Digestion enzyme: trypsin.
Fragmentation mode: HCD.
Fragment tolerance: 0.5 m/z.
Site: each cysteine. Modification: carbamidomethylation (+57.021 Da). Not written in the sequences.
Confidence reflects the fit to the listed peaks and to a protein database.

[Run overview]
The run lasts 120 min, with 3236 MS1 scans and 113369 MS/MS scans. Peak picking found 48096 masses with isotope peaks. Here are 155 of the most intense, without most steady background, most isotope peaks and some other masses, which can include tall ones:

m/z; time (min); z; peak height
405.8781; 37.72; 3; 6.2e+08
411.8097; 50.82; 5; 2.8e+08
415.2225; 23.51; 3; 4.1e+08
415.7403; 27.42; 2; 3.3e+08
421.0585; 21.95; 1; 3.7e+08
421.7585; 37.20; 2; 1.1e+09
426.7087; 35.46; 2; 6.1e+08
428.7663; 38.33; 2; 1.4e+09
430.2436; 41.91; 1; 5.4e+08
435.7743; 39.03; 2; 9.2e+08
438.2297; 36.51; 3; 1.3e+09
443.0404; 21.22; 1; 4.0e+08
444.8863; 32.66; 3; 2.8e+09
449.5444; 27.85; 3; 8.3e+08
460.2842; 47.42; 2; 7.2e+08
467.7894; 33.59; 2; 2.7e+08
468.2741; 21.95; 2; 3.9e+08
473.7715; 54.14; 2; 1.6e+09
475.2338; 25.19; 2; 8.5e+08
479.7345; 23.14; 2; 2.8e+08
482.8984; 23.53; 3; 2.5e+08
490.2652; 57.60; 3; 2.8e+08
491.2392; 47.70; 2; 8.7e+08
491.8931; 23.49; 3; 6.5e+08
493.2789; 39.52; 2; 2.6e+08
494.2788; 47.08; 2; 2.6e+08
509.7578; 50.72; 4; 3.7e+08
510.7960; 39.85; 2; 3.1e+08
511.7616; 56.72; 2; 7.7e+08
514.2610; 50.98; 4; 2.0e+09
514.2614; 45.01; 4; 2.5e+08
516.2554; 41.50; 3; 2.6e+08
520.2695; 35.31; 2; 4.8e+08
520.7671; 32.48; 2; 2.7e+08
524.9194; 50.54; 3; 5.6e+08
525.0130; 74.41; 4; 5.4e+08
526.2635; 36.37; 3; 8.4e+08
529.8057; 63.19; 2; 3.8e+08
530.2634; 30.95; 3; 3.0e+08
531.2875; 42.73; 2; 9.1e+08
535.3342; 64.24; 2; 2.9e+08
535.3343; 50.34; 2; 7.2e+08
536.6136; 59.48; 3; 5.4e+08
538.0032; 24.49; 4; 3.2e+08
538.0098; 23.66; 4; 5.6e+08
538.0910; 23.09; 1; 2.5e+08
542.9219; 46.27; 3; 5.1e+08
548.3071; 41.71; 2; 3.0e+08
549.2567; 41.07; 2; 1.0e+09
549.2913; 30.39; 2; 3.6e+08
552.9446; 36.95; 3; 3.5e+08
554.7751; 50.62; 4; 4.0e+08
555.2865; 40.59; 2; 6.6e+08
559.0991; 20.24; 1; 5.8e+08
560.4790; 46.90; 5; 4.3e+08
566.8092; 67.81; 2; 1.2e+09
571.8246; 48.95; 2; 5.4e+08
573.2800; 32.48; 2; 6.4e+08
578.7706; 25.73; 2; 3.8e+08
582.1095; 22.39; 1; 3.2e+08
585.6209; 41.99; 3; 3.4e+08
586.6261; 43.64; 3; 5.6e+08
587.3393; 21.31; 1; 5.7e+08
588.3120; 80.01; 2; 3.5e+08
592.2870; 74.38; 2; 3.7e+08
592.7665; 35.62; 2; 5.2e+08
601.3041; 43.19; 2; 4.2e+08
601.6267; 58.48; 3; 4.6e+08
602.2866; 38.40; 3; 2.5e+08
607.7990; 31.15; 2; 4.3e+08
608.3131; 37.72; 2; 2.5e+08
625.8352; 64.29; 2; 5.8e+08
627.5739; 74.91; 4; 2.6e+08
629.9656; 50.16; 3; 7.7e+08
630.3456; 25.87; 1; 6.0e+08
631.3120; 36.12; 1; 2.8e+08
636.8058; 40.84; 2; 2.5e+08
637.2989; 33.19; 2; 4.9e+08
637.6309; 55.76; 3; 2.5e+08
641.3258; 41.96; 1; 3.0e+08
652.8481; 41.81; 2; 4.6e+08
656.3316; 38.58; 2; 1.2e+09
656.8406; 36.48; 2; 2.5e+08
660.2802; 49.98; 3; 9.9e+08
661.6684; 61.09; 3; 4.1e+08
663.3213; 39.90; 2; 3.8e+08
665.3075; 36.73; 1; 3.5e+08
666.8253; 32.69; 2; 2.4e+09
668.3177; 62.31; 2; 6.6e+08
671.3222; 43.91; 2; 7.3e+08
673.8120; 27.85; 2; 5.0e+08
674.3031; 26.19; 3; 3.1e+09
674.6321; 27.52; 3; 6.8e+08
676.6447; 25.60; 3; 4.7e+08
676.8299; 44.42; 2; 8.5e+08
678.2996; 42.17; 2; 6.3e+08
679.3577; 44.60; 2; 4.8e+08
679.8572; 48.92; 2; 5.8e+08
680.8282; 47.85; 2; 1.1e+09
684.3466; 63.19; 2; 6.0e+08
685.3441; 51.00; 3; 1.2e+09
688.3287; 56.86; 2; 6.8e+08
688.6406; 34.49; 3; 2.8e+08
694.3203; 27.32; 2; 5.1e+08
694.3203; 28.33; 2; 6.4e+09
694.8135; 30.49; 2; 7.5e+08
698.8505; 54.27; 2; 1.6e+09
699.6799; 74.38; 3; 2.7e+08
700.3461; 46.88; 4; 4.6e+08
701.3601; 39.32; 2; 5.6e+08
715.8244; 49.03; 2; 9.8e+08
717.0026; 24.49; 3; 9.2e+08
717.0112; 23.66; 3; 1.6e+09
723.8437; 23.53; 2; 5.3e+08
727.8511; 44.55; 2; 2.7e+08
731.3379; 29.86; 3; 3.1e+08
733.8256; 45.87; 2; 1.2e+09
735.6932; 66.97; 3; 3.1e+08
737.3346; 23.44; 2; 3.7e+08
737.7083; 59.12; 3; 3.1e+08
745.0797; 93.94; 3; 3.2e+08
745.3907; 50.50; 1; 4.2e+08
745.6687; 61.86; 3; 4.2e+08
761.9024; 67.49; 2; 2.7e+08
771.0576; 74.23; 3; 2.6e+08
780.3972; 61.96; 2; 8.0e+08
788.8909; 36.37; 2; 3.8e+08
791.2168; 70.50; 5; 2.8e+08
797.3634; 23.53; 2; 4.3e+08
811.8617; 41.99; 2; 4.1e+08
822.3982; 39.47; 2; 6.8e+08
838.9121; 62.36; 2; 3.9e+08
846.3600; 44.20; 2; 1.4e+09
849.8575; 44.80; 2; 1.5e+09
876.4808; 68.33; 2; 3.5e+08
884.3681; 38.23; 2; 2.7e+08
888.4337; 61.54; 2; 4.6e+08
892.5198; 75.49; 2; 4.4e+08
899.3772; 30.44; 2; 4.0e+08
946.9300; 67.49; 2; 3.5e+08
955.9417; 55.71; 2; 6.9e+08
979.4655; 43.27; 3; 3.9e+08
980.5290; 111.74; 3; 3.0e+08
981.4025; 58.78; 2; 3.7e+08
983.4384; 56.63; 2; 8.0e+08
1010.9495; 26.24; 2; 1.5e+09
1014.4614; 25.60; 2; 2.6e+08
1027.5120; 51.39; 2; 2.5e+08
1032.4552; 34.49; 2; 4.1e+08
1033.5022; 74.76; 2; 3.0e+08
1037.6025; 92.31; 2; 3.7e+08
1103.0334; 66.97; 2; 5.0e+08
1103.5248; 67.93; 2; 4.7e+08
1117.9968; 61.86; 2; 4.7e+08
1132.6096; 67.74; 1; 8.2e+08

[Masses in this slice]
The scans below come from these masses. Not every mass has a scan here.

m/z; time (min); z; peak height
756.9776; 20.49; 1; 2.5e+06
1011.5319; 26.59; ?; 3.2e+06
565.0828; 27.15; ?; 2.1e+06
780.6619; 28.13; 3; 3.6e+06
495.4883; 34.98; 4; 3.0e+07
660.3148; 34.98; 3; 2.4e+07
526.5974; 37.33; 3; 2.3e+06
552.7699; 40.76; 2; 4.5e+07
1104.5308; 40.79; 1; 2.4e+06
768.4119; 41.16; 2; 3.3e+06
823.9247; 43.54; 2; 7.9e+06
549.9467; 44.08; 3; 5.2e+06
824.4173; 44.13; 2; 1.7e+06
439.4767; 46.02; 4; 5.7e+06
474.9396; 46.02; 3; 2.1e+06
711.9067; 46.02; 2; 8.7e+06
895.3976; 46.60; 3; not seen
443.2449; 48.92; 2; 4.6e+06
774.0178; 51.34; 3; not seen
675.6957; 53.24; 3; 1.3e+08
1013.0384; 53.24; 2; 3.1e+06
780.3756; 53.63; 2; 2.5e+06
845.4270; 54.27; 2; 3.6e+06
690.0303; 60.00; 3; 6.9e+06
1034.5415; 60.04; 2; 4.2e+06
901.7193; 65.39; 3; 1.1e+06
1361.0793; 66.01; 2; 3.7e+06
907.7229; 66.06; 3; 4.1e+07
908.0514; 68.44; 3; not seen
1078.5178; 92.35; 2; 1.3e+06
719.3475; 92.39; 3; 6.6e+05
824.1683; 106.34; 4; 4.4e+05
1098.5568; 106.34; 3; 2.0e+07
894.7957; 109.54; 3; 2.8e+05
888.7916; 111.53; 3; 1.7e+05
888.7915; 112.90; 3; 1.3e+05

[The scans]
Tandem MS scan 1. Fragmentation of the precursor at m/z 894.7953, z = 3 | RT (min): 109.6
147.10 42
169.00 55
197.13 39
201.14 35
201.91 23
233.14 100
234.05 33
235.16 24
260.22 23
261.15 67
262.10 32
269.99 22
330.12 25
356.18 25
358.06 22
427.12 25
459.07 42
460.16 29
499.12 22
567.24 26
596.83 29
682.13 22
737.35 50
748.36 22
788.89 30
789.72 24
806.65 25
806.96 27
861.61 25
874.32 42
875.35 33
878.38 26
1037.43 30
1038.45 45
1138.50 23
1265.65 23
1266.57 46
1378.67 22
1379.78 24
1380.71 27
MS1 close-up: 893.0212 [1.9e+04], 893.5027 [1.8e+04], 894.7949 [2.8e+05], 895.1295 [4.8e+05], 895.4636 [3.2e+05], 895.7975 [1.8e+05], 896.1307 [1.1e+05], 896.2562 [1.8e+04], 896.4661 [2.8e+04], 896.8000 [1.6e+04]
Peak assignments: y1+ 147.10, y2+ 260.22, y6+ 737.35, y7+ 874.32, y8+ 1037.43, y10+ 1265.65, y11+ 1378.67, b2+ 261.15, y3-NH3+ 356.18, b4-H2O+ 459.07, a2+ 233.14, y11+ iso1 1379.78
Top hit: M(+15.99)LTDLESAINSLIEVYHNYSLLK, probability 99%

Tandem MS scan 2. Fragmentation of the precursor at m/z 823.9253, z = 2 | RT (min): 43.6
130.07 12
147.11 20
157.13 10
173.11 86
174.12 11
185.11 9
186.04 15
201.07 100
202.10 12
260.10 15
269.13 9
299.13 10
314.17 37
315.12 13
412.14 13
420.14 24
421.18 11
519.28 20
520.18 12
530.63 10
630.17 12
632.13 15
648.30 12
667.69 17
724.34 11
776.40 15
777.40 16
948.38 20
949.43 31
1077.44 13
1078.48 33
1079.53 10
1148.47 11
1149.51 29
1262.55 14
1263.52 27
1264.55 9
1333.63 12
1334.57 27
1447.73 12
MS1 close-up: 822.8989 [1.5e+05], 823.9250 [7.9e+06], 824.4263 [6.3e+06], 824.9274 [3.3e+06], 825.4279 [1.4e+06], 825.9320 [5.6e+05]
Peak assignments: y1+ 147.11, y2+ 260.10, y3+ 420.14, y4+ 519.28, y5+ 648.30, y6+ 776.40, y8+ 948.38, y9+ 1077.44, y10+ 1148.47, y11+ 1262.55, y12+ 1333.63, y13++ 724.34, b2+ 201.07, b3+ 314.17, y1-NH3+ 130.07, a2+ 173.11
Top hit: SLLANAEGDKEVCIK, probability 99%

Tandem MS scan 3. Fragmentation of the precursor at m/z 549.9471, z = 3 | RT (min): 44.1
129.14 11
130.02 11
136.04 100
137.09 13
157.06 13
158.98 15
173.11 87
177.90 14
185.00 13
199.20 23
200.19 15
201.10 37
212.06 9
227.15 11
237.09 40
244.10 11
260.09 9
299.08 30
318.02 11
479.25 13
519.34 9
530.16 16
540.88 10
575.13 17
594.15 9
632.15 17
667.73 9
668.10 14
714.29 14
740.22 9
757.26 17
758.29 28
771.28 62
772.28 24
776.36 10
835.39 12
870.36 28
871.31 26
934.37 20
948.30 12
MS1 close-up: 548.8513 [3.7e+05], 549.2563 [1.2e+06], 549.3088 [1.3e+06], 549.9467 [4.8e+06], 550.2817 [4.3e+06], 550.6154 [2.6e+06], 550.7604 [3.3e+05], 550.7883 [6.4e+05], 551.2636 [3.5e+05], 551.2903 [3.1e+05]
Relative to scan 2, this peptide measures about 0.98 Da heavier. Recurring here: that scan's b2+, y2+, y4+, y6+ and y8+.
Peak assignments: y2+ 260.09, y4+ 519.34, y6+ 776.36, y8+ 948.30, y10++ 575.13, y12++ 668.10, b2+ 201.10, b8+ 757.26, y1-H2O+ 129.14, y1-NH3+ 130.02, a2+ 173.11
Top hit: SLLAN(+0.98)AEGDKEVCIK, probability 90%

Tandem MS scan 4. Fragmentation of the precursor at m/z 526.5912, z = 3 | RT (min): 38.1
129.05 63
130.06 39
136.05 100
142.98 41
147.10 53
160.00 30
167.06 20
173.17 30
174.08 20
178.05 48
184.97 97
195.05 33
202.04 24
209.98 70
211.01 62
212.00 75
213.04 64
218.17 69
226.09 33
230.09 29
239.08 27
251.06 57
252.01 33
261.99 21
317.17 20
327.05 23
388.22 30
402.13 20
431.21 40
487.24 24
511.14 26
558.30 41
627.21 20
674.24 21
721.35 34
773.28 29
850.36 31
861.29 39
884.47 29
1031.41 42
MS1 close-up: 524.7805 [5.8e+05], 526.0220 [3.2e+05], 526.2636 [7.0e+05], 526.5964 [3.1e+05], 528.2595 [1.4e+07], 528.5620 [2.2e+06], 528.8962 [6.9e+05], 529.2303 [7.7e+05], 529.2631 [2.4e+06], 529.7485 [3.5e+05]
Peak assignments: y1+ 147.10, y2+ 218.17, y3+ 317.17, y4+ 388.22, y5+ 487.24, y6+ 558.30, y7+ 721.35, y8+ 884.47, y12++ 674.24, y1-H2O+ 129.05, b8++ or y9++ 511.14, immonium Y 136.05
Top hit: DDPQTHYYAVAVAK, probability 99%

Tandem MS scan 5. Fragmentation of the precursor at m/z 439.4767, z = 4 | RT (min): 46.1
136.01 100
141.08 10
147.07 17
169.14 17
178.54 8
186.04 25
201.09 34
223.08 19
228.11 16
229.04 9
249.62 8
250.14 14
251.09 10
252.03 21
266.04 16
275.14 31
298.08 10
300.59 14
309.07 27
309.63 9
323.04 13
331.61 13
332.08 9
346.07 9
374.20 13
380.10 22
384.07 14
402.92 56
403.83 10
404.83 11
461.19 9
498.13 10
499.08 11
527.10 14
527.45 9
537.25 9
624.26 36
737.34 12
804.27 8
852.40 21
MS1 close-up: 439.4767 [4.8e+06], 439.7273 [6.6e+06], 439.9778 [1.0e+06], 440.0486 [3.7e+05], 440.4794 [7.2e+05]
Peak assignments: y1+ 147.07, y2+ 275.14, y3+ 374.20, y4+ 537.25, y5+ 624.26, y6+ 737.34, y7+ 852.40, b3+ 266.04, b4+ 380.10, b5+ 527.10, b7+ 804.27, b7++ 402.92, immonium Y 136.01
Top hit: AGHNFYNVDLSYVKK, probability 99%

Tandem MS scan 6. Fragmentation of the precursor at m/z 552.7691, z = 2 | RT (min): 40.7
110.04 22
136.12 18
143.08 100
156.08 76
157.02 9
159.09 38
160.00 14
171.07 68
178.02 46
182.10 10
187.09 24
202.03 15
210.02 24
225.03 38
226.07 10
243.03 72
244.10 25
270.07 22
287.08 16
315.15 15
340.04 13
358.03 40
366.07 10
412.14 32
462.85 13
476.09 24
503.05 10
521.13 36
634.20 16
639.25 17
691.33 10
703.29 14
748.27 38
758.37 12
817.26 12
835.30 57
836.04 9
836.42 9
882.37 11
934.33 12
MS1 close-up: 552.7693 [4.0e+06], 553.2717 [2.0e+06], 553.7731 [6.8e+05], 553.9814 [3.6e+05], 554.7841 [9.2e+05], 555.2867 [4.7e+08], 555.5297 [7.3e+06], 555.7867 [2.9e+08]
Peak assignments: y1+ 156.08, y2+ 243.03, y3+ 358.03, y4+ 521.13, y5+ 634.20, y6+ 691.33, y7+ 748.27, y8+ 835.30, y9+ 934.33, b2+ 171.07, b3+ 270.07, y2-H2O+ 225.03, y3-H2O+ 340.04, y4-H2O+ 503.05, y8-H2O+ 817.26, a2+ 143.08, immonium H 110.04, immonium Y 136.12
Top hit: GLVSGGLYDSH, probability 99%

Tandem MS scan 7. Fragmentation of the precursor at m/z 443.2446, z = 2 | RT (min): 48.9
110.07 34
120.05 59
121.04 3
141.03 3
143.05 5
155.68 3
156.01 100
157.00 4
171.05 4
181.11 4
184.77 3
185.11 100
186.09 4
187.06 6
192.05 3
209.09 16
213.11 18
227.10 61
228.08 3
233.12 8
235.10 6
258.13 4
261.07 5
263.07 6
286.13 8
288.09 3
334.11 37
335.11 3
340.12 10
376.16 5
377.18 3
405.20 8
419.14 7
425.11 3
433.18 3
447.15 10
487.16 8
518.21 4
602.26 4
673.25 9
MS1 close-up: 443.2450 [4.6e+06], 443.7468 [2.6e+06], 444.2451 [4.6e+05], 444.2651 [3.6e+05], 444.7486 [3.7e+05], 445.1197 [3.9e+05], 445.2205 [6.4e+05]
Peak assignments: y1+ 156.01, y2+ 227.10, y3+ 340.12, y4+ 487.16, y5+ 602.26, y6+ 673.25, b2+ 213.11, y2-H2O+ 209.09, a2+ 185.11, a5+ 518.21, immonium H 110.07, immonium F 120.05
Top hit: LVADFIAH, probability 99%

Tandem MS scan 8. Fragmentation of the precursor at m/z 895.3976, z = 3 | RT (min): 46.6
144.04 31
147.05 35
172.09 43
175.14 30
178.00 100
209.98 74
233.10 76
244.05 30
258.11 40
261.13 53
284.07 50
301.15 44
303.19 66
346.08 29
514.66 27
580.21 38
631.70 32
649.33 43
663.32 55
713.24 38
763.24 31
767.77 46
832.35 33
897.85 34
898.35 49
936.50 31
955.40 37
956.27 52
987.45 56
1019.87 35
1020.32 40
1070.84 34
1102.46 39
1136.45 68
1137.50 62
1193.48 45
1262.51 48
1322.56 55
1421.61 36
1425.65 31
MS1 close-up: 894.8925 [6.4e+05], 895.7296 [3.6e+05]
Peak assignments: y1+ 147.05, y5+ 580.21, y9+ 936.50, y11+ 1193.48, y12+ 1322.56, y13+ 1421.61, y14++ 767.77, y15++ 832.35, y16++ 898.35, y17++ 955.40, y18++ 1019.87, y19++ 1070.84, b2+ 172.09, b3+ 301.15, b11+ 1262.51, a2+ 144.04
Top hit: NGEDQTEDMELVETRPSGDGTFQK at M+1, probability 98%

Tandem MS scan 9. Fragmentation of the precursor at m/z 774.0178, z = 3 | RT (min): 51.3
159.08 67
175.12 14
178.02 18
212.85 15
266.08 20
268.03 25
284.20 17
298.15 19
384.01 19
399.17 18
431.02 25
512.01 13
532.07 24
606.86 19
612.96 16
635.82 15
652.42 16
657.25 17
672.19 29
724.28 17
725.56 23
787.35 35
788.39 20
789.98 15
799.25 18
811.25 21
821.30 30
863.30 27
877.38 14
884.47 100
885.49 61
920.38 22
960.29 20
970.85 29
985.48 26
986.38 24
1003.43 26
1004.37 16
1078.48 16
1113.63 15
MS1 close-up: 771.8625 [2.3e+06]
Peak assignments: y1+ 175.12, y6+ 672.19, y7+ 787.35, y8+ 884.47, y9+ 985.48, y10+ 1113.63, b2+ 268.03, b3+ 431.02, b4+ 532.07, b6+ 821.30, b7+ 920.38, b8-H2O+ 1003.43, immonium W 159.08, y7+ iso1 788.39, y8+ iso1 885.49, b8-H2O+ iso1 1004.37
Top hit: (+43.01)-SHYTCEVTWQTPDGNQVVR, probability 80%; or none of these, probability 20%

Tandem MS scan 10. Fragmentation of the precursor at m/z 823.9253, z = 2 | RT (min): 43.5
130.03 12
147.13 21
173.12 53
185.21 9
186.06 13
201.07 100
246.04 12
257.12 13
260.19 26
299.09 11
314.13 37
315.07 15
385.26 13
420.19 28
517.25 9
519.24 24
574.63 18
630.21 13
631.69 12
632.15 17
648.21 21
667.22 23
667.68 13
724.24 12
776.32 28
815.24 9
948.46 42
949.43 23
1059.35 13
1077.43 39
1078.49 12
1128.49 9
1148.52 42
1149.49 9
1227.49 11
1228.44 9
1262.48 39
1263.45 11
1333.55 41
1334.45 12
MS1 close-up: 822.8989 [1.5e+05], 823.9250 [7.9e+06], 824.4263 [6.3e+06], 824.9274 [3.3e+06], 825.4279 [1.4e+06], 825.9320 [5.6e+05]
The same precursor as scan 2 and at about the same time. Shared peaks include scan 2's y4+, y5+, y6+, y8+, y9+, y10+, y11+ and y12+.
Peak assignments: y1+ 147.13, y2+ 260.19, y3+ 420.19, y4+ 519.24, y5+ 648.21, y6+ 776.32, y8+ 948.46, y9+ 1077.43, y10+ 1148.52, y11+ 1262.48, y11++ 631.69, y12+ 1333.55, y12++ 667.22, b2+ 201.07, b3+ 314.13, b4+ 385.26, b11+ 1128.49, b12+ 1227.49, y1-NH3+ 130.03, y5-H2O+ 630.21, a2+ 173.12, y8+ iso1 949.43, y9+ iso1 1078.49, y10+ iso1 1149.49, b12+ iso1 1228.44, y11+ iso1 1263.45, y12+ iso1 1334.45
Top hit: SLLANAEGDKEVCIK, probability 99%

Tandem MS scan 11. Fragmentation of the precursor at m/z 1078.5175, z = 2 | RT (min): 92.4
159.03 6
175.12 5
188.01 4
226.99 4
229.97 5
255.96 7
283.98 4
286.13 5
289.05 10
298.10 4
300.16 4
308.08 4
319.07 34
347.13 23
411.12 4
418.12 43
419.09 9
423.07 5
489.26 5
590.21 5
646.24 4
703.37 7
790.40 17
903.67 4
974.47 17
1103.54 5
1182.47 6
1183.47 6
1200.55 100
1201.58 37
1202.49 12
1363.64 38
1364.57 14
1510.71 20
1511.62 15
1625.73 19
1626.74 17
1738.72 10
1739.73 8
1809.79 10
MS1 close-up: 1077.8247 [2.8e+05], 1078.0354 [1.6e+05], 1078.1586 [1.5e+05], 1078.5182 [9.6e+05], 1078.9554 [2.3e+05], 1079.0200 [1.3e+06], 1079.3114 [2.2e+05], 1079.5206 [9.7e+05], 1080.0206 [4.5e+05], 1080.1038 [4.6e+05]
Peak assignments: y1+ 175.12, y3+ 489.26, y4+ 590.21, y5+ 703.37, y6+ 790.40, y8+ 974.47, y9+ 1103.54, y10+ 1200.55, y11+ 1363.64, y12+ 1510.71, y13+ 1625.73, y14+ 1738.72, y15+ 1809.79, b2+ 347.13, b3+ 418.12, b5+ 646.24, b9+ 1182.47, y2-NH3+ 286.13, a2+ 319.07, immonium W 159.03, b3+ iso1 419.09, y10+ iso1 1201.58, y11+ iso1 1364.57, y12+ iso1 1511.62, y13+ iso1 1626.74, y14+ iso1 1739.73
Top hit: CWALDFYPEAISLTWQR, probability 99%

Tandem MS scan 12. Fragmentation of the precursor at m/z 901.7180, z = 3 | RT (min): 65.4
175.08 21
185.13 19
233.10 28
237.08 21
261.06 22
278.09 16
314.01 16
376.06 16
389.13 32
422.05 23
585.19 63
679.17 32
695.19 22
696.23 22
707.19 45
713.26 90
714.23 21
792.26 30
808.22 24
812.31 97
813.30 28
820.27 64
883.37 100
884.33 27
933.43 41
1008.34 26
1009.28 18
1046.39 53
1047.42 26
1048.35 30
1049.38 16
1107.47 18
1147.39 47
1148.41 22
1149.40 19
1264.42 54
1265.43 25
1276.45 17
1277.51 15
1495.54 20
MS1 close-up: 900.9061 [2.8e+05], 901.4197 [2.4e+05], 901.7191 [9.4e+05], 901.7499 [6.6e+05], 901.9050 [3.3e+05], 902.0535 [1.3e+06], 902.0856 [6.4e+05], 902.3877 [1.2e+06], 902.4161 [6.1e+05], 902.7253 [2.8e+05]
Peak assignments: y1+ 175.08, y3+ 422.05, y4+ 585.19, y5+ 713.26, y6+ 812.31, y7+ 883.37, y8+ 1046.39, y9+ 1147.39, y10+ 1276.45, b5++ 261.06, b6+ 707.19, b7+ 820.27, b8+ 933.43, b9+ 1048.35, b11+ 1264.42, y5-H2O+ 695.19, a6+ 679.17, a7+ 792.26, y6+ iso1 813.30, y7+ iso1 884.33, y8+ iso1 1047.42, b9+ iso1 1049.38, y9+ iso1 1148.41, b11+ iso1 1265.43, y10+ iso1 1277.51
Top hit: GND(-18.01)DHWIIDTDYETYAVQYSCR, probability 45%; or GNDD(-18.01)HWIIDTDYETYAVQYSCR, probability 45%; or none of these, probability 10%

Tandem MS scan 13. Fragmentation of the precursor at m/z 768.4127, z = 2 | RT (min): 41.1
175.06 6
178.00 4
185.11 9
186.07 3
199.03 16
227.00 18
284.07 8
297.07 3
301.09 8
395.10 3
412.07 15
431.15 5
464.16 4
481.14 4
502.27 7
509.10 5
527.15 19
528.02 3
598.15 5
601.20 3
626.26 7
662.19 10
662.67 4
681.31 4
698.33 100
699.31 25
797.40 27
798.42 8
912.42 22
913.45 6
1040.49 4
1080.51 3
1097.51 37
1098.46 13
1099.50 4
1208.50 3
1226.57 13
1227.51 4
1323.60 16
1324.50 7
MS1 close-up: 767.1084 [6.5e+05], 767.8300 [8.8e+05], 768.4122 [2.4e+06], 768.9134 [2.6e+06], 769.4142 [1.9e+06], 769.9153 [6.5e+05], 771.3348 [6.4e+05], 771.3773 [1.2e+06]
Peak assignments: y1+ 175.06, y5+ 431.15, y6+ 502.27, y7+ 601.20, y8+ 698.33, y9+ 797.40, y10+ 912.42, y11+ 1040.49, y12+ 1097.51, y13+ 1226.57, y14+ 1323.60, y14++ 662.19, y8-NH3+ 681.31, y12-NH3+ 1080.51, y13-H2O+ 1208.50, a2+ 185.11, y8+ iso1 699.31, y9+ iso1 798.42, y10+ iso1 913.45, y12+ iso1 1098.46, y13+ iso1 1227.51, y14+ iso1 1324.50
Top hit: VLPEGQDVPVAGAGAR, probability 99%

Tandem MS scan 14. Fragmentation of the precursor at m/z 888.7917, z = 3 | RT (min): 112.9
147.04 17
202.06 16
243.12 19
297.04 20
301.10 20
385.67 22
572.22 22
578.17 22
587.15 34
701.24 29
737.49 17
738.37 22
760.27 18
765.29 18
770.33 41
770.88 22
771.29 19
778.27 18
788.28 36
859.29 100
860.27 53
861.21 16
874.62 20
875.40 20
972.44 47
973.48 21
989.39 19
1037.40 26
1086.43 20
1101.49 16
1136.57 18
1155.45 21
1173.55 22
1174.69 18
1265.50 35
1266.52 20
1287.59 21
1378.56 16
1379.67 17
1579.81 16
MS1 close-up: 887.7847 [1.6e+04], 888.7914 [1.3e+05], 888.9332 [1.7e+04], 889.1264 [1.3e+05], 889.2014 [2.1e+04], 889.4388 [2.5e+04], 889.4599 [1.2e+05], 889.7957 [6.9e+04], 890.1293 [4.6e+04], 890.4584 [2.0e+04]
Peak assignments: y1+ 147.04, y8+ 1037.40, y9+ 1136.57, y10+ 1265.50, y11+ 1378.56, b5+ 572.22, b6+ 701.24, b7+ 788.28, b8+ 859.29, b9+ 972.44, b10+ 1086.43, b11+ 1173.55, b11++ 587.15, b14++ 765.29, b7-H2O+ 770.33, b11-H2O+ 1155.45, b11-H2O++ 578.17, a7+ 760.27, y2-NH3+ or b2-H2O+ 243.12, y6+ or y12-H2O++ 737.49, b8+ iso1 860.27, b9+ iso1 973.48, b11+ iso1 1174.69, y10+ iso1 1266.52, y11+ iso1 1379.67
Top hit: M(+15.99)LTD(-18.01)LESAINSLIEVYHNYSLLK, probability 35%; or M(+15.99)LTDLES(-18.01)AINSLIEVYHNYSLLK, probability 30%; or M(+15.99)LTDLESAINS(-18.01)LIEVYHNYSLLK, probability 10%; or M(+15.99)LT(-18.01)DLESAINSLIEVYHNYSLLK, probability 5%; or none of these, probability 20%

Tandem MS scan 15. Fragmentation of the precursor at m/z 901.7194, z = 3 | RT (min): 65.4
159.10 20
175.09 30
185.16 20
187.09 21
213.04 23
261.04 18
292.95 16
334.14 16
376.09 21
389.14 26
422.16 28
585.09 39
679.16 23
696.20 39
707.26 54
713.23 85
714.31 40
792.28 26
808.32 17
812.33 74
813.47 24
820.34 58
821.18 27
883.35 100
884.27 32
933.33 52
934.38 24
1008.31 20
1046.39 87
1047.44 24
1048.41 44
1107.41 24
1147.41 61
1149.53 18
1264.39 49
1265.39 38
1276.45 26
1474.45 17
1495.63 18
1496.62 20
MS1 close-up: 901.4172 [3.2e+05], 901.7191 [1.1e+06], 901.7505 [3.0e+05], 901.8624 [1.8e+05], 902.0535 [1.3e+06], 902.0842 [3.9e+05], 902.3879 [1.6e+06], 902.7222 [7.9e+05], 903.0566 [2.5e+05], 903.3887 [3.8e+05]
Peak assignments: y1+ 175.09, y3+ 422.16, y4+ 585.09, y4++ 292.95, y5+ 713.23, y6+ 812.33, y7+ 883.35, y8+ 1046.39, y9+ 1147.41, y10+ 1276.45, b5++ 261.04, b6+ 707.26, b7+ 820.34, b8+ 933.33, b9+ 1048.41, b10+ 1149.53, b11+ 1264.39, y5-NH3+ 696.20, a6+ 679.16, a7+ 792.28, immonium W 159.10, y6+ iso1 813.47, b7+ iso1 821.18, y7+ iso1 884.27, b8+ iso1 934.38, y8+ iso1 1047.44, b11+ iso1 1265.39
Top hit: GND(-18.01)DHWIIDTDYETYAVQYSCR, probability 45%; or GNDD(-18.01)HWIIDTDYETYAVQYSCR, probability 45%; or none of these, probability 10%

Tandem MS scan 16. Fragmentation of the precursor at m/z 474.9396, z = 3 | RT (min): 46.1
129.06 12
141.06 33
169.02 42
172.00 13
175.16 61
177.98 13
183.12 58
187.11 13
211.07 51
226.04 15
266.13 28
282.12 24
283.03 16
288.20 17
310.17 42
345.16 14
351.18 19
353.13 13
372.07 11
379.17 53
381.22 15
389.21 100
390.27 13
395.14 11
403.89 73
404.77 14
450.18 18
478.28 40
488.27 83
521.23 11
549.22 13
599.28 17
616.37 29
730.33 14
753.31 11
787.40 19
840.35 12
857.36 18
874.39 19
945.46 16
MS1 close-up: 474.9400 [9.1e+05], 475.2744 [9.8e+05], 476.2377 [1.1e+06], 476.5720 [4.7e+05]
Peak assignments: y1+ 175.16, y2+ 288.20, y3+ 389.21, y4+ 488.27, y5+ 616.37, y6+ 730.33, y7+ 787.40, y8+ 874.39, y9+ 945.46, b2+ 169.02, b3+ 266.13, b4+ 379.17, b5+ 478.28, b6+ 549.22, b9++ 403.89, y5-NH3+ 599.28, y8-NH3+ 857.36, b9-H2O++ 395.14, a2+ 141.06, a4+ 351.18, y3+ iso1 390.27
Top hit: PAPLVASGNQVTLR, probability 99%

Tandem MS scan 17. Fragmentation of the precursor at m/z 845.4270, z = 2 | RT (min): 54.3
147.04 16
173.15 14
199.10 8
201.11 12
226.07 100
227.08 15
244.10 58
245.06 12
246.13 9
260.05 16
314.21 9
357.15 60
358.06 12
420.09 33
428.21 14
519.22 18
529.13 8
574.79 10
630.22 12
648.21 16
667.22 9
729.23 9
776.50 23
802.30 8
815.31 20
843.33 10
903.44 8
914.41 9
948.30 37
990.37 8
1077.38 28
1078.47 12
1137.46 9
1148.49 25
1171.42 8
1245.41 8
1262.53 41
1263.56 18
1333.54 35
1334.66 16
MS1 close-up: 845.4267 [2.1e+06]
Relative to scan 2, the neutral mass is about 43.00 Da heavier. Shared peaks include scan 2's y4+, y5+, y6+, y8+, y9+, y10+, y11+ and y12+. Moved by the same mass: that scan's b2+ to 244.10, b3+ to 357.15.
Peak assignments: y1+ 147.04, y2+ 260.05, y3+ 420.09, y4+ 519.22, y5+ 648.21, y6+ 776.50, y8+ 948.30, y9+ 1077.38, y10+ 1148.49, y10++ 574.79, y11+ 1262.53, y12+ 1333.54, y12++ 667.22, b2+ 244.10, b3+ 357.15, b4+ 428.21, b9+ 914.41, b11+ 1171.42, y5-H2O+ 630.22, y11-NH3+ 1245.41, b2-H2O+ 226.07, b3+ iso1 358.06, y9+ iso1 1078.47, y11+ iso1 1263.56, y12+ iso1 1334.66
Top hit: (+43.01)-SLLANAEGDKEVCIK, probability 90%

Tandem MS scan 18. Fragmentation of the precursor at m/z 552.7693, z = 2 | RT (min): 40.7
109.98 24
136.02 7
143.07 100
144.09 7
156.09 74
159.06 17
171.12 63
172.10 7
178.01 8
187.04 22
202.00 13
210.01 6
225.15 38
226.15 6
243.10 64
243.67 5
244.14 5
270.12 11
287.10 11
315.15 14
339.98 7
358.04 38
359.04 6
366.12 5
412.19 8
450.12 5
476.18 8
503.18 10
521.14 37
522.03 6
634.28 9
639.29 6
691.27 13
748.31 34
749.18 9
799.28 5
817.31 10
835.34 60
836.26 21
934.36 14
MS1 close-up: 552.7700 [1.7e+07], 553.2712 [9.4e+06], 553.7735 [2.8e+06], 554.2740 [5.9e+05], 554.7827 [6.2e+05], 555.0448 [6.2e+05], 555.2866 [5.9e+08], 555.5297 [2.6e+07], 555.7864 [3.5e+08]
Same precursor as scan 6 and at about the same time. Recurring here: that scan's y2+, y3+, y4+, y5+, y6+, y7+, y8+ and y9+.
Peak assignments: y1+ 156.09, y2+ 243.10, y3+ 358.04, y4+ 521.14, y5+ 634.28, y6+ 691.27, y7+ 748.31, y8+ 835.34, y9+ 934.36, b2+ 171.12, b3+ 270.12, y4-H2O+ 503.18, y8-H2O+ 817.31, a2+ 143.07, immonium H 109.98, immonium Y 136.02, y3+ iso1 359.04, y4+ iso1 522.03, y7+ iso1 749.18, y8+ iso1 836.26
Top hit: GLVSGGLYDSH, probability 99%

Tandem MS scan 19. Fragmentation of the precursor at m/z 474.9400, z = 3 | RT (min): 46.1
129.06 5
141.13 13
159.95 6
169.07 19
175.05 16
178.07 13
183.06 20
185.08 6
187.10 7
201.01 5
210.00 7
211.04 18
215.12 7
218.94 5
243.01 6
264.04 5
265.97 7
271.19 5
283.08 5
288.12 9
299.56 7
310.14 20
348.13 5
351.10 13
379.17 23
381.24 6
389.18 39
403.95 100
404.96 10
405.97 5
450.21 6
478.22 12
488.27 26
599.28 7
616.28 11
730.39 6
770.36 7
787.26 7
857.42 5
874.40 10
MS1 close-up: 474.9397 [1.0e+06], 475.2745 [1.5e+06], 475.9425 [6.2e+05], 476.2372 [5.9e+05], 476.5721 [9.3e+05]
Same precursor as scan 16 and at about the same time. Shared peaks include that scan's y1+, y2+, y3+, y4+, y5+, y6+, y7+ and y8+.
Peak assignments: y1+ 175.05, y2+ 288.12, y3+ 389.18, y4+ 488.27, y5+ 616.28, y6+ 730.39, y7+ 787.26, y8+ 874.40, b2+ 169.07, b3+ 265.97, b4+ 379.17, b5+ 478.22, b9++ 403.95, y2-NH3+ 271.19, y5-NH3+ 599.28, y7-NH3+ 770.36, y8-NH3+ 857.42, a2+ 141.13, a4+ 351.10, a5+ 450.21, b7-H2O++ or b7-NH3++ 310.14
Top hit: PAPLVASGNQVTLR, probability 99%

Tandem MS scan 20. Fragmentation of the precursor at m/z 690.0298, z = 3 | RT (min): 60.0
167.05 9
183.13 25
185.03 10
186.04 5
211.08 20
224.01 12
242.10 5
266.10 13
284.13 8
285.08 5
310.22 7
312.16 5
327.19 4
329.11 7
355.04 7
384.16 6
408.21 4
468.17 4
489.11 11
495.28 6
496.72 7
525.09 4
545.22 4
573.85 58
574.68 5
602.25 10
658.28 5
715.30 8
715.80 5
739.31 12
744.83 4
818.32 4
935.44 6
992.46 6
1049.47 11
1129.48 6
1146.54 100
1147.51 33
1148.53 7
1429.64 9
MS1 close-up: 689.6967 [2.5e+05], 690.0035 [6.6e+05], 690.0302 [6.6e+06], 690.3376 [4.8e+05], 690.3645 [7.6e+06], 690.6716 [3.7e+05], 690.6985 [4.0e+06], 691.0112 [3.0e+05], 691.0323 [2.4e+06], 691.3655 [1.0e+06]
Peak assignments: y3+ 329.11, y4+ 489.11, y5+ 602.25, y6+ 739.31, y8+ 935.44, y8++ 468.17, y9+ 992.46, y9++ 496.72, y10+ 1049.47, y10++ 525.09, y11+ 1146.54, y11++ 573.85, y14+ 1429.64, y14++ 715.30, b2+ 242.10, b3+ 355.04, y3-NH3+ 312.16, y11-NH3+ 1129.48, b2-H2O+ 224.01, a3+ 327.19, y11+ iso1 1147.51
Top hit: (+43.01)-TPIVGQPSVPGGPVHLCPGR, probability 90%

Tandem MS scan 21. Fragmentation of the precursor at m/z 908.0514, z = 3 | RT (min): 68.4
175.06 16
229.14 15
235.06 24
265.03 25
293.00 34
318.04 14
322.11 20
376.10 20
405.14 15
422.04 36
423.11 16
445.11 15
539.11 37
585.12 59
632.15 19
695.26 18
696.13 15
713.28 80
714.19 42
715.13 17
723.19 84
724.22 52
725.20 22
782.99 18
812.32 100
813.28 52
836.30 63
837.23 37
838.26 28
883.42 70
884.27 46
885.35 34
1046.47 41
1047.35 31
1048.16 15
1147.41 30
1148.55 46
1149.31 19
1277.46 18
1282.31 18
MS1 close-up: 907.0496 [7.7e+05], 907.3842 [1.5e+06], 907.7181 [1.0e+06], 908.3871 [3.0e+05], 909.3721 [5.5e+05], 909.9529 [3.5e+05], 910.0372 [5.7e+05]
Peak assignments: y1+ 175.06, y3+ 422.04, y4+ 585.12, y4++ 293.00, y5+ 714.19, y6+ 813.28, y7+ 884.27, y8+ 1047.35, y9+ 1148.55, y10+ 1277.46, b5+ 539.11, b11+ 1282.31, b12++ 723.19, y2-NH3+ 318.04, y3-NH3+ 405.14, y5+ iso1 715.13, y8+ iso1 1048.16
Top hit: GNDDHWIIDTDYETYAVQ(+0.98)YSCR, probability 40%; or GNDDHWIIDTDYETYAVQYSCR at M+1, probability 10%; or none of these, probability 50%

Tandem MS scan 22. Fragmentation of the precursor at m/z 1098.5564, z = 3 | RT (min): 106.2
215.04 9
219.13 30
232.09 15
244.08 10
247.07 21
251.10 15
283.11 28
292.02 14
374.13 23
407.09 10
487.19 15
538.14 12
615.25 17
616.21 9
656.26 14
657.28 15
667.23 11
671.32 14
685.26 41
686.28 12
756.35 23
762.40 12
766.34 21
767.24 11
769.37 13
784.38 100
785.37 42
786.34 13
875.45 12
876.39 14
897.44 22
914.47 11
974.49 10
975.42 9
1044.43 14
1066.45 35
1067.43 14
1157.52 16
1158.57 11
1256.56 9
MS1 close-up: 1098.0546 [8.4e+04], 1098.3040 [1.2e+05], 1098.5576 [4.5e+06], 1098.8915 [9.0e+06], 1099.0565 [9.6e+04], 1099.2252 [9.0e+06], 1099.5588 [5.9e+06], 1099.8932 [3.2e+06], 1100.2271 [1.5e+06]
Peak assignments: y2+ 232.09, y6+ 769.37, b2+ 251.10, b5+ 538.14, b6+ 685.26, b7+ 784.38, b10+ 1066.45, b12++ 656.26, b16++ 914.47, y2-NH3+ 215.04, b6-H2O+ 667.23, b7-H2O+ 766.34, a6+ 657.28, a7+ 756.35, b6+ iso1 686.28, b7-H2O+ iso1 767.24, b7+ iso1 785.37, b10+ iso1 1067.43
Top hit: LHTDAFVPGQPFELQFLVLENEYQVFVN, probability 90%

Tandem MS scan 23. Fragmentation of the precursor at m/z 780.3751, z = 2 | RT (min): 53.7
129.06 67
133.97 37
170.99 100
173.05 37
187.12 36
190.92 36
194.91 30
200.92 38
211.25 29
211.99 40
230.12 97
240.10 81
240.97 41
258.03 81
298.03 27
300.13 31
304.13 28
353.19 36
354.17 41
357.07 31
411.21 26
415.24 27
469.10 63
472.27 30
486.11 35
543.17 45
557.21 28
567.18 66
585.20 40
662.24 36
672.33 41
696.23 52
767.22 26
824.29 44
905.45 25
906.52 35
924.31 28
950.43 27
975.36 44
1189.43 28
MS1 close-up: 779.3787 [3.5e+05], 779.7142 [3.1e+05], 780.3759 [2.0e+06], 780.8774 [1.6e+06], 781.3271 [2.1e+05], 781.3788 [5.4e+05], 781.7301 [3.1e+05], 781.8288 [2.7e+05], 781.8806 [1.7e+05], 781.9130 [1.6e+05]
Peak assignments: y1+ 133.97, y2+ 190.92, y3+ 304.13, y9+ 975.36, y11+ 1189.43, b2+ 258.03, b4+ 486.11, b5+ 585.20, y5-H2O+ 472.27, b2-H2O+ 240.10, b3-H2O+ 353.19, b3-NH3+ 354.17, b4-NH3+ 469.10, b5-H2O+ 567.18, b6-H2O+ 696.23, b7-H2O+ 824.29, b8-NH3+ 924.31, a2+ 230.12, a5+ 557.21
Top hit: QELDVEKVEGELGD, probability 99%

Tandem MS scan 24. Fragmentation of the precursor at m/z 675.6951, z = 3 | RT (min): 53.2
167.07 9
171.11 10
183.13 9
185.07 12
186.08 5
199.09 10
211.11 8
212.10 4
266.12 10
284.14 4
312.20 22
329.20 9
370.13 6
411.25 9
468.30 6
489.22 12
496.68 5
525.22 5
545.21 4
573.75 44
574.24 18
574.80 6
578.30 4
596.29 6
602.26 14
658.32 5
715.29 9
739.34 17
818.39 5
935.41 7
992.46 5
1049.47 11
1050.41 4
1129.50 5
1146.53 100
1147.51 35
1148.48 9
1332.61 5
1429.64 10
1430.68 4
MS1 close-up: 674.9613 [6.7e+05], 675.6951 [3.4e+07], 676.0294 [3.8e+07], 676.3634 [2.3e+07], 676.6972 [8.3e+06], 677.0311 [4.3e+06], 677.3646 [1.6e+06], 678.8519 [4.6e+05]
Against scan 20, this peptide measures about 43.00 Da lighter. Recurring here: that scan's y9+, y9++, y10+, y10++, y11+, y11++, y14+ and y14++. Moved by the same mass: scan 20's b2+ to 199.09, b3+ to 312.20.
Peak assignments: y3+ 329.20, y4+ 489.22, y5+ 602.26, y6+ 739.34, y6++ 370.13, y8+ 935.41, y9+ 992.46, y9++ 496.68, y10+ 1049.47, y10++ 525.22, y11+ 1146.53, y11++ 573.75, y13+ 1332.61, y14+ 1429.64, y14++ 715.29, b2+ 199.09, b3+ 312.20, b4+ 411.25, b5+ 468.30, b6+ 596.29, y11-NH3+ 1129.50, b6-H2O+ 578.30, a2+ 171.11, a3+ 284.14, y10+ iso1 1050.41, y11+ iso1 1147.51, y14+ iso1 1430.68
Top hit: TPIVGQPSVPGGPVHLCPGR, probability 99%

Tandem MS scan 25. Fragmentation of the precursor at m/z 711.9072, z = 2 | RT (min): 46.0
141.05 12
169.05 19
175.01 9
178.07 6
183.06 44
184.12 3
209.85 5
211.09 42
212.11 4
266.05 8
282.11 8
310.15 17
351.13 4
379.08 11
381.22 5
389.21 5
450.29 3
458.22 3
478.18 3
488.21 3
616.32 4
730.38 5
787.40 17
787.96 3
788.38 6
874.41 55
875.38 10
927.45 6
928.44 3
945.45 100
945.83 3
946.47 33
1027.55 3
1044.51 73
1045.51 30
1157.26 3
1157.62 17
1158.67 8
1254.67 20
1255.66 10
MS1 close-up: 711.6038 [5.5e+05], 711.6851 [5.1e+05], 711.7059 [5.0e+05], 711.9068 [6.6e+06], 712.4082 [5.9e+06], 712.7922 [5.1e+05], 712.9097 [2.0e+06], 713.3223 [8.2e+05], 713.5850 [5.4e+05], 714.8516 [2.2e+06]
The same neutral mass as scan 19, in a different charge state and at about the same time. The peaks in common include that scan's b5+, y1+, y3+, y4+, y5+, y6+, y7+ and y8+.
Peak assignments: y1+ 175.01, y3+ 389.21, y4+ 488.21, y5+ 616.32, y6+ 730.38, y7+ 787.40, y8+ 874.41, y9+ 945.45, y10+ 1044.51, y11+ 1157.62, y12+ 1254.67, b2+ 169.05, b3+ 266.05, b4+ 379.08, b5+ 478.18, y9-H2O+ 927.45, y10-NH3+ 1027.55, a2+ 141.05, a4+ 351.13, a5+ 450.29, y8+ iso1 875.38, y10+ iso1 1045.51, y11+ iso1 1158.67, y12+ iso1 1255.66
Top hit: PAPLVASGNQVTLR, probability 99%

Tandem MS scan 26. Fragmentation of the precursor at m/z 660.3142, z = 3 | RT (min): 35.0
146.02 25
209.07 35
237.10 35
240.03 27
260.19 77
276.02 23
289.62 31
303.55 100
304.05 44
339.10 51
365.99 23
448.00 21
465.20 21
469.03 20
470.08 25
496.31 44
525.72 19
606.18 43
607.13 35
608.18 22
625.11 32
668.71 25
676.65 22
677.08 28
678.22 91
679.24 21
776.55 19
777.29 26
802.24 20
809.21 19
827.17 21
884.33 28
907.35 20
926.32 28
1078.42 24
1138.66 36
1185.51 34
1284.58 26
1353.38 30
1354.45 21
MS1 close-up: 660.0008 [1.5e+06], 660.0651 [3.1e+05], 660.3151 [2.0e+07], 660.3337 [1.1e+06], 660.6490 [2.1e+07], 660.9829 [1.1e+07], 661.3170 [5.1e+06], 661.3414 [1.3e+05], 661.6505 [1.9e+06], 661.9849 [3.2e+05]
Peak assignments: y2+ 260.19, y4+ 496.31, y7+ 884.33, y10+ 1185.51, y11+ 1284.58, y16++ 926.32, b2-NH3+ 240.03, b4-NH3+ 470.08, b5-H2O+ 606.18, b7-NH3+ 777.29, b10-NH3+ 1078.42, b12-H2O++ 676.65, y12++ or b6-NH3+ 678.22
Top hit: QQTEHAVEGDCDIHVLK, probability 90%

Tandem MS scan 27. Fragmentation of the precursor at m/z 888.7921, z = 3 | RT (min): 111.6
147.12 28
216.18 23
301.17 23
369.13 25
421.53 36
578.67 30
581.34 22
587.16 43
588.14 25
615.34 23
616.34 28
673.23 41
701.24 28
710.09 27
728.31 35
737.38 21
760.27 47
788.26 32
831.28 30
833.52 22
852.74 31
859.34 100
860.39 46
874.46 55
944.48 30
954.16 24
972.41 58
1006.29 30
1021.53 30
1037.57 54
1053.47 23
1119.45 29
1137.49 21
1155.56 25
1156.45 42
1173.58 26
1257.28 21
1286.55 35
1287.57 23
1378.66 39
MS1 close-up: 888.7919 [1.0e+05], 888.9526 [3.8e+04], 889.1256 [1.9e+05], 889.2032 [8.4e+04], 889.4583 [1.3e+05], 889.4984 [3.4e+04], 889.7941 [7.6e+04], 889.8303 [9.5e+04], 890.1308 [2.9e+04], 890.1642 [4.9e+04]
Compared with scan 1, the neutral mass is about 18.01 Da lighter. The peaks in common include that scan's y1+, y6+, y7+, y8+ and y11+.
Peak assignments: y1+ 147.12, y6+ 737.38, y6++ 369.13, y7+ 874.46, y8+ 1037.57, y11+ 1378.66, b6+ 701.24, b7+ 788.26, b8+ 859.34, b9+ 972.41, b11+ 1173.58, b11++ 587.16, b12+ 1286.55, b18++ 1021.53, y9-NH3+ 1119.45, b11-H2O+ 1155.56, b20-H2O++ 1137.49, a6+ 673.23, a7+ 760.27, a9+ 944.48, b11-H2O++ or b11-NH3++ 578.67, b8+ iso1 860.39, b12+ iso1 1287.57
Top hit: M(+15.99)LTD(-18.01)LESAINSLIEVYHNYSLLK, probability 50%; or M(+15.99)LTDLE(-18.01)SAINSLIEVYHNYSLLK, probability 15%; or M(+15.99)LT(-18.01)DLESAINSLIEVYHNYSLLK, probability 10%; or M(+15.99)LTDLES(-18.01)AINSLIEVYHNYSLLK, probability 5%; or none of these, probability 20%

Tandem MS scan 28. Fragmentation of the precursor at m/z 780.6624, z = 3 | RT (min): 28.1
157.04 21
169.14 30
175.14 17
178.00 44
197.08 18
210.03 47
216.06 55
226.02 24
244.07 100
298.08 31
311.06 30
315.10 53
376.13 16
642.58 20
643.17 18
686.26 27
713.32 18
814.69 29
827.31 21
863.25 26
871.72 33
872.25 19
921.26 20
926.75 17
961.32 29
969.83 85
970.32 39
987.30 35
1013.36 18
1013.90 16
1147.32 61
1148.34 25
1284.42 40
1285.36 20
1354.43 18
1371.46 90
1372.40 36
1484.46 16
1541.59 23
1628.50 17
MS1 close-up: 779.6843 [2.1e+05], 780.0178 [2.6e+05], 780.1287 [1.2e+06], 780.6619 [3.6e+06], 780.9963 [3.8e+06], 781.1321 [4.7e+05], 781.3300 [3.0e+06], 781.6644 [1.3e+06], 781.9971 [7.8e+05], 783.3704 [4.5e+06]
Peak assignments: y1+ 175.14, y3+ 376.13, y6+ 713.32, y7+ 827.31, y8+ 987.30, y9+ 1147.32, y10+ 1284.42, y10++ 642.58, y11+ 1371.46, y11++ 686.26, y12+ 1484.46, y13+ 1541.59, y14+ 1628.50, y15++ 871.72, y16++ 921.26, y17++ 969.83, y18++ 1013.36, b2+ 244.07, b3+ 315.10, y1-H2O+ 157.04, y11-NH3+ 1354.43, b2-H2O+ 226.02, b3-NH3+ 298.08, a2+ 216.06, y14++ or b15++ 814.69, y15-NH3++ or y15-H2O++ 863.25, y17-NH3++ or y17-H2O++ 961.32, y9+ iso1 1148.34, y10+ iso1 1285.36, y11+ iso1 1372.40
Top hit: NEASPVNSGISHCCNSSYSNR, probability 99%

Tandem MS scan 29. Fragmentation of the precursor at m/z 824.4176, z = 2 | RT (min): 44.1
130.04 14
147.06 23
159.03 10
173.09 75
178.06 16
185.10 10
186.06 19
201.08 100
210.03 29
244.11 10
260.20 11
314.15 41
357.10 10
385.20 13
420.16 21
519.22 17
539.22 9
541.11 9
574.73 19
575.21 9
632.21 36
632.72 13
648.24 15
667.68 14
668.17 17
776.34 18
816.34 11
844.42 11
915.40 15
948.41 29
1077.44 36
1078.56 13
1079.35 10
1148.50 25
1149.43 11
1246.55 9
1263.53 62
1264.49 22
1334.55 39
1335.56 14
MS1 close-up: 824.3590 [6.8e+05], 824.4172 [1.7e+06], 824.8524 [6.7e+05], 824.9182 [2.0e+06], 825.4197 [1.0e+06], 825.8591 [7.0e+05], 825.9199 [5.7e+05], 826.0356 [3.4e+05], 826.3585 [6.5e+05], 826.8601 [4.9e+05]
The same neutral mass as scan 3, in a different charge state and at about the same time. Shared peaks include that scan's b2+, y2+, y4+, y6+, y8+, y10++ and y12++.
Peak assignments: y1+ 147.06, y2+ 260.20, y3+ 420.16, y4+ 519.22, y5+ 648.24, y6+ 776.34, y8+ 948.41, y9+ 1077.44, y9++ 539.22, y10+ 1148.50, y10++ 574.73, y11+ 1263.53, y11++ 632.21, y12+ 1334.55, y12++ 667.68, b2+ 201.08, b3+ 314.15, b4+ 385.20, y1-NH3+ 130.04, y11-NH3+ 1246.55, a2+ 173.09, a4+ 357.10, p-NH3++ 816.34, y9+ iso1 1078.56, y10+ iso1 1149.43, y11+ iso1 1264.49, y12+ iso1 1335.56
Top hit: SLLAN(+0.98)AEGDKEVCIK, probability 98%

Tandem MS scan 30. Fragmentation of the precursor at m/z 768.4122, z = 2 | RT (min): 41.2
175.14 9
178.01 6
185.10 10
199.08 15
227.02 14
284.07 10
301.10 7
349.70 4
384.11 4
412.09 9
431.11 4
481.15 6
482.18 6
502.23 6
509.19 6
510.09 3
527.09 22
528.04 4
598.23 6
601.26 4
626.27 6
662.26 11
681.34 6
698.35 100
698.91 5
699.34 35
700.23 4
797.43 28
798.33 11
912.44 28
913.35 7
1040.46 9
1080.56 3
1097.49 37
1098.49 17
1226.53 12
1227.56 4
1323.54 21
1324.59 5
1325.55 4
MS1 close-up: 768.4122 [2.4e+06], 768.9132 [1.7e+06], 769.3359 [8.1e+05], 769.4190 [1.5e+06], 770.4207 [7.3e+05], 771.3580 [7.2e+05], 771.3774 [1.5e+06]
The same precursor as scan 13 and at about the same time. Shared peaks include scan 13's y8+, y9+, y10+, y11+, y12+, y13+, y14+ and y14++.
Peak assignments: y1+ 175.14, y5+ 431.11, y6+ 502.23, y7+ 601.26, y8+ 698.35, y8++ 349.70, y9+ 797.43, y10+ 912.44, y11+ 1040.46, y12+ 1097.49, y13+ 1226.53, y14+ 1323.54, y14++ 662.26, y8-NH3+ 681.34, y12-NH3+ 1080.56, a2+ 185.10, y9+ iso1 798.33, y10+ iso1 913.35, y12+ iso1 1098.49, y13+ iso1 1227.56, y14+ iso1 1324.59
Top hit: VLPEGQDVPVAGAGAR, probability 99%

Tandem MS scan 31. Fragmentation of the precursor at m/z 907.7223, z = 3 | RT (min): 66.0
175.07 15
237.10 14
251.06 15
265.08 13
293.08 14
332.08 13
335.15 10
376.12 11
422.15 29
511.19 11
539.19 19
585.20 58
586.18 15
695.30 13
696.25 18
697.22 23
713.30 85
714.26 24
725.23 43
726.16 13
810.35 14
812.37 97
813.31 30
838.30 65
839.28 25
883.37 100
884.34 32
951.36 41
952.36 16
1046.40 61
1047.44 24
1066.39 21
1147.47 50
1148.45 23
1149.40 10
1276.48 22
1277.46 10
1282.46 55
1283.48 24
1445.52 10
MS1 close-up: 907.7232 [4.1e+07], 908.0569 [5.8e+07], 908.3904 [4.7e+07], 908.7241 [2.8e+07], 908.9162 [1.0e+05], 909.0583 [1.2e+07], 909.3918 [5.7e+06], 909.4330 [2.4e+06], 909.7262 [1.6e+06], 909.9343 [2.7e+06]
Peak assignments: y1+ 175.07, y2+ 335.15, y3+ 422.15, y4+ 585.20, y4++ 293.08, y5+ 713.30, y6+ 812.37, y7+ 883.37, y8+ 1046.40, y9+ 1147.47, y10+ 1276.48, b5+ 539.19, b6+ 725.23, b8+ 951.36, b9+ 1066.39, b11+ 1282.46, b12+ 1445.52, y5-H2O+ 695.30, y5-NH3+ 696.25, a5+ 511.19, a6+ 697.22, a7+ 810.35, b7+ or b14++ 838.30, y4+ iso1 586.18, y5+ iso1 714.26, b6+ iso1 726.16, y6+ iso1 813.31, y7+ iso1 884.34, b8+ iso1 952.36, y8+ iso1 1047.44, y9+ iso1 1148.45, y10+ iso1 1277.46, b11+ iso1 1283.48
Top hit: GNDDHWIIDTDYETYAVQYSCR, probability 99%

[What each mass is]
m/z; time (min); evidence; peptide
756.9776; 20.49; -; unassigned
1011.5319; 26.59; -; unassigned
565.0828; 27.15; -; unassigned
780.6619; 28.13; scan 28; NEASPVNSGISHCCNSSYSNR
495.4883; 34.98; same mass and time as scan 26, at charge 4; QQTEHAVEGDCDIHVLK
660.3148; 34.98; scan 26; QQTEHAVEGDCDIHVLK
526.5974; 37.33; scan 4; DDPQTHYYAVAVAK
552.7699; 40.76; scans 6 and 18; GLVSGGLYDSH
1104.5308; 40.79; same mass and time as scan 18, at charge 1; GLVSGGLYDSH
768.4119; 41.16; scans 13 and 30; VLPEGQDVPVAGAGAR
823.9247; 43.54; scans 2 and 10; SLLANAEGDKEVCIK
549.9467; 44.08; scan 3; SLLAN(+0.98)AEGDKEVCIK
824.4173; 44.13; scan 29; SLLAN(+0.98)AEGDKEVCIK
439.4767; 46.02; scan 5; AGHNFYNVDLSYVKK
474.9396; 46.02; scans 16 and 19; PAPLVASGNQVTLR
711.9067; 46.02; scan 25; PAPLVASGNQVTLR
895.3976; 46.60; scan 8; NGEDQTEDMELVETRPSGDGTFQK at M+1
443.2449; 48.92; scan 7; LVADFIAH
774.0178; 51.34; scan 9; (+43.01)-SHYTCEVTWQTPDGNQVVR (uncertain)
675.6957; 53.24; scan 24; TPIVGQPSVPGGPVHLCPGR
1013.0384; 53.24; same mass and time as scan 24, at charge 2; TPIVGQPSVPGGPVHLCPGR
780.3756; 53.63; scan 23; QELDVEKVEGELGD
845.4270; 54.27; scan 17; (+43.01)-SLLANAEGDKEVCIK
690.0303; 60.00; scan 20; (+43.01)-TPIVGQPSVPGGPVHLCPGR
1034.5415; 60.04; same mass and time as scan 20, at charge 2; (+43.01)-TPIVGQPSVPGGPVHLCPGR
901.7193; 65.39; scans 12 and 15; GND(-18.01)DHWIIDTDYETYAVQYSCR (site uncertain)
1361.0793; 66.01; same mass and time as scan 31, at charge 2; GNDDHWIIDTDYETYAVQYSCR
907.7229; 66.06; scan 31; GNDDHWIIDTDYETYAVQYSCR
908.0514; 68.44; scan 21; GNDDHWIIDTDYETYAVQ(+0.98)YSCR (only a guess)
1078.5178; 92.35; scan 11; CWALDFYPEAISLTWQR
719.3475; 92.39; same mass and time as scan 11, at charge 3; CWALDFYPEAISLTWQR
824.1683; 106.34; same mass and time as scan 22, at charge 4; LHTDAFVPGQPFELQFLVLENEYQVFVN
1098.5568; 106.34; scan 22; LHTDAFVPGQPFELQFLVLENEYQVFVN
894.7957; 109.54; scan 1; M(+15.99)LTDLESAINSLIEVYHNYSLLK
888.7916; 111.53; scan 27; M(+15.99)LTD(-18.01)LESAINSLIEVYHNYSLLK (site uncertain)
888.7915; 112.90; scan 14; M(+15.99)LTD(-18.01)LESAINSLIEVYHNYSLLK (only a guess)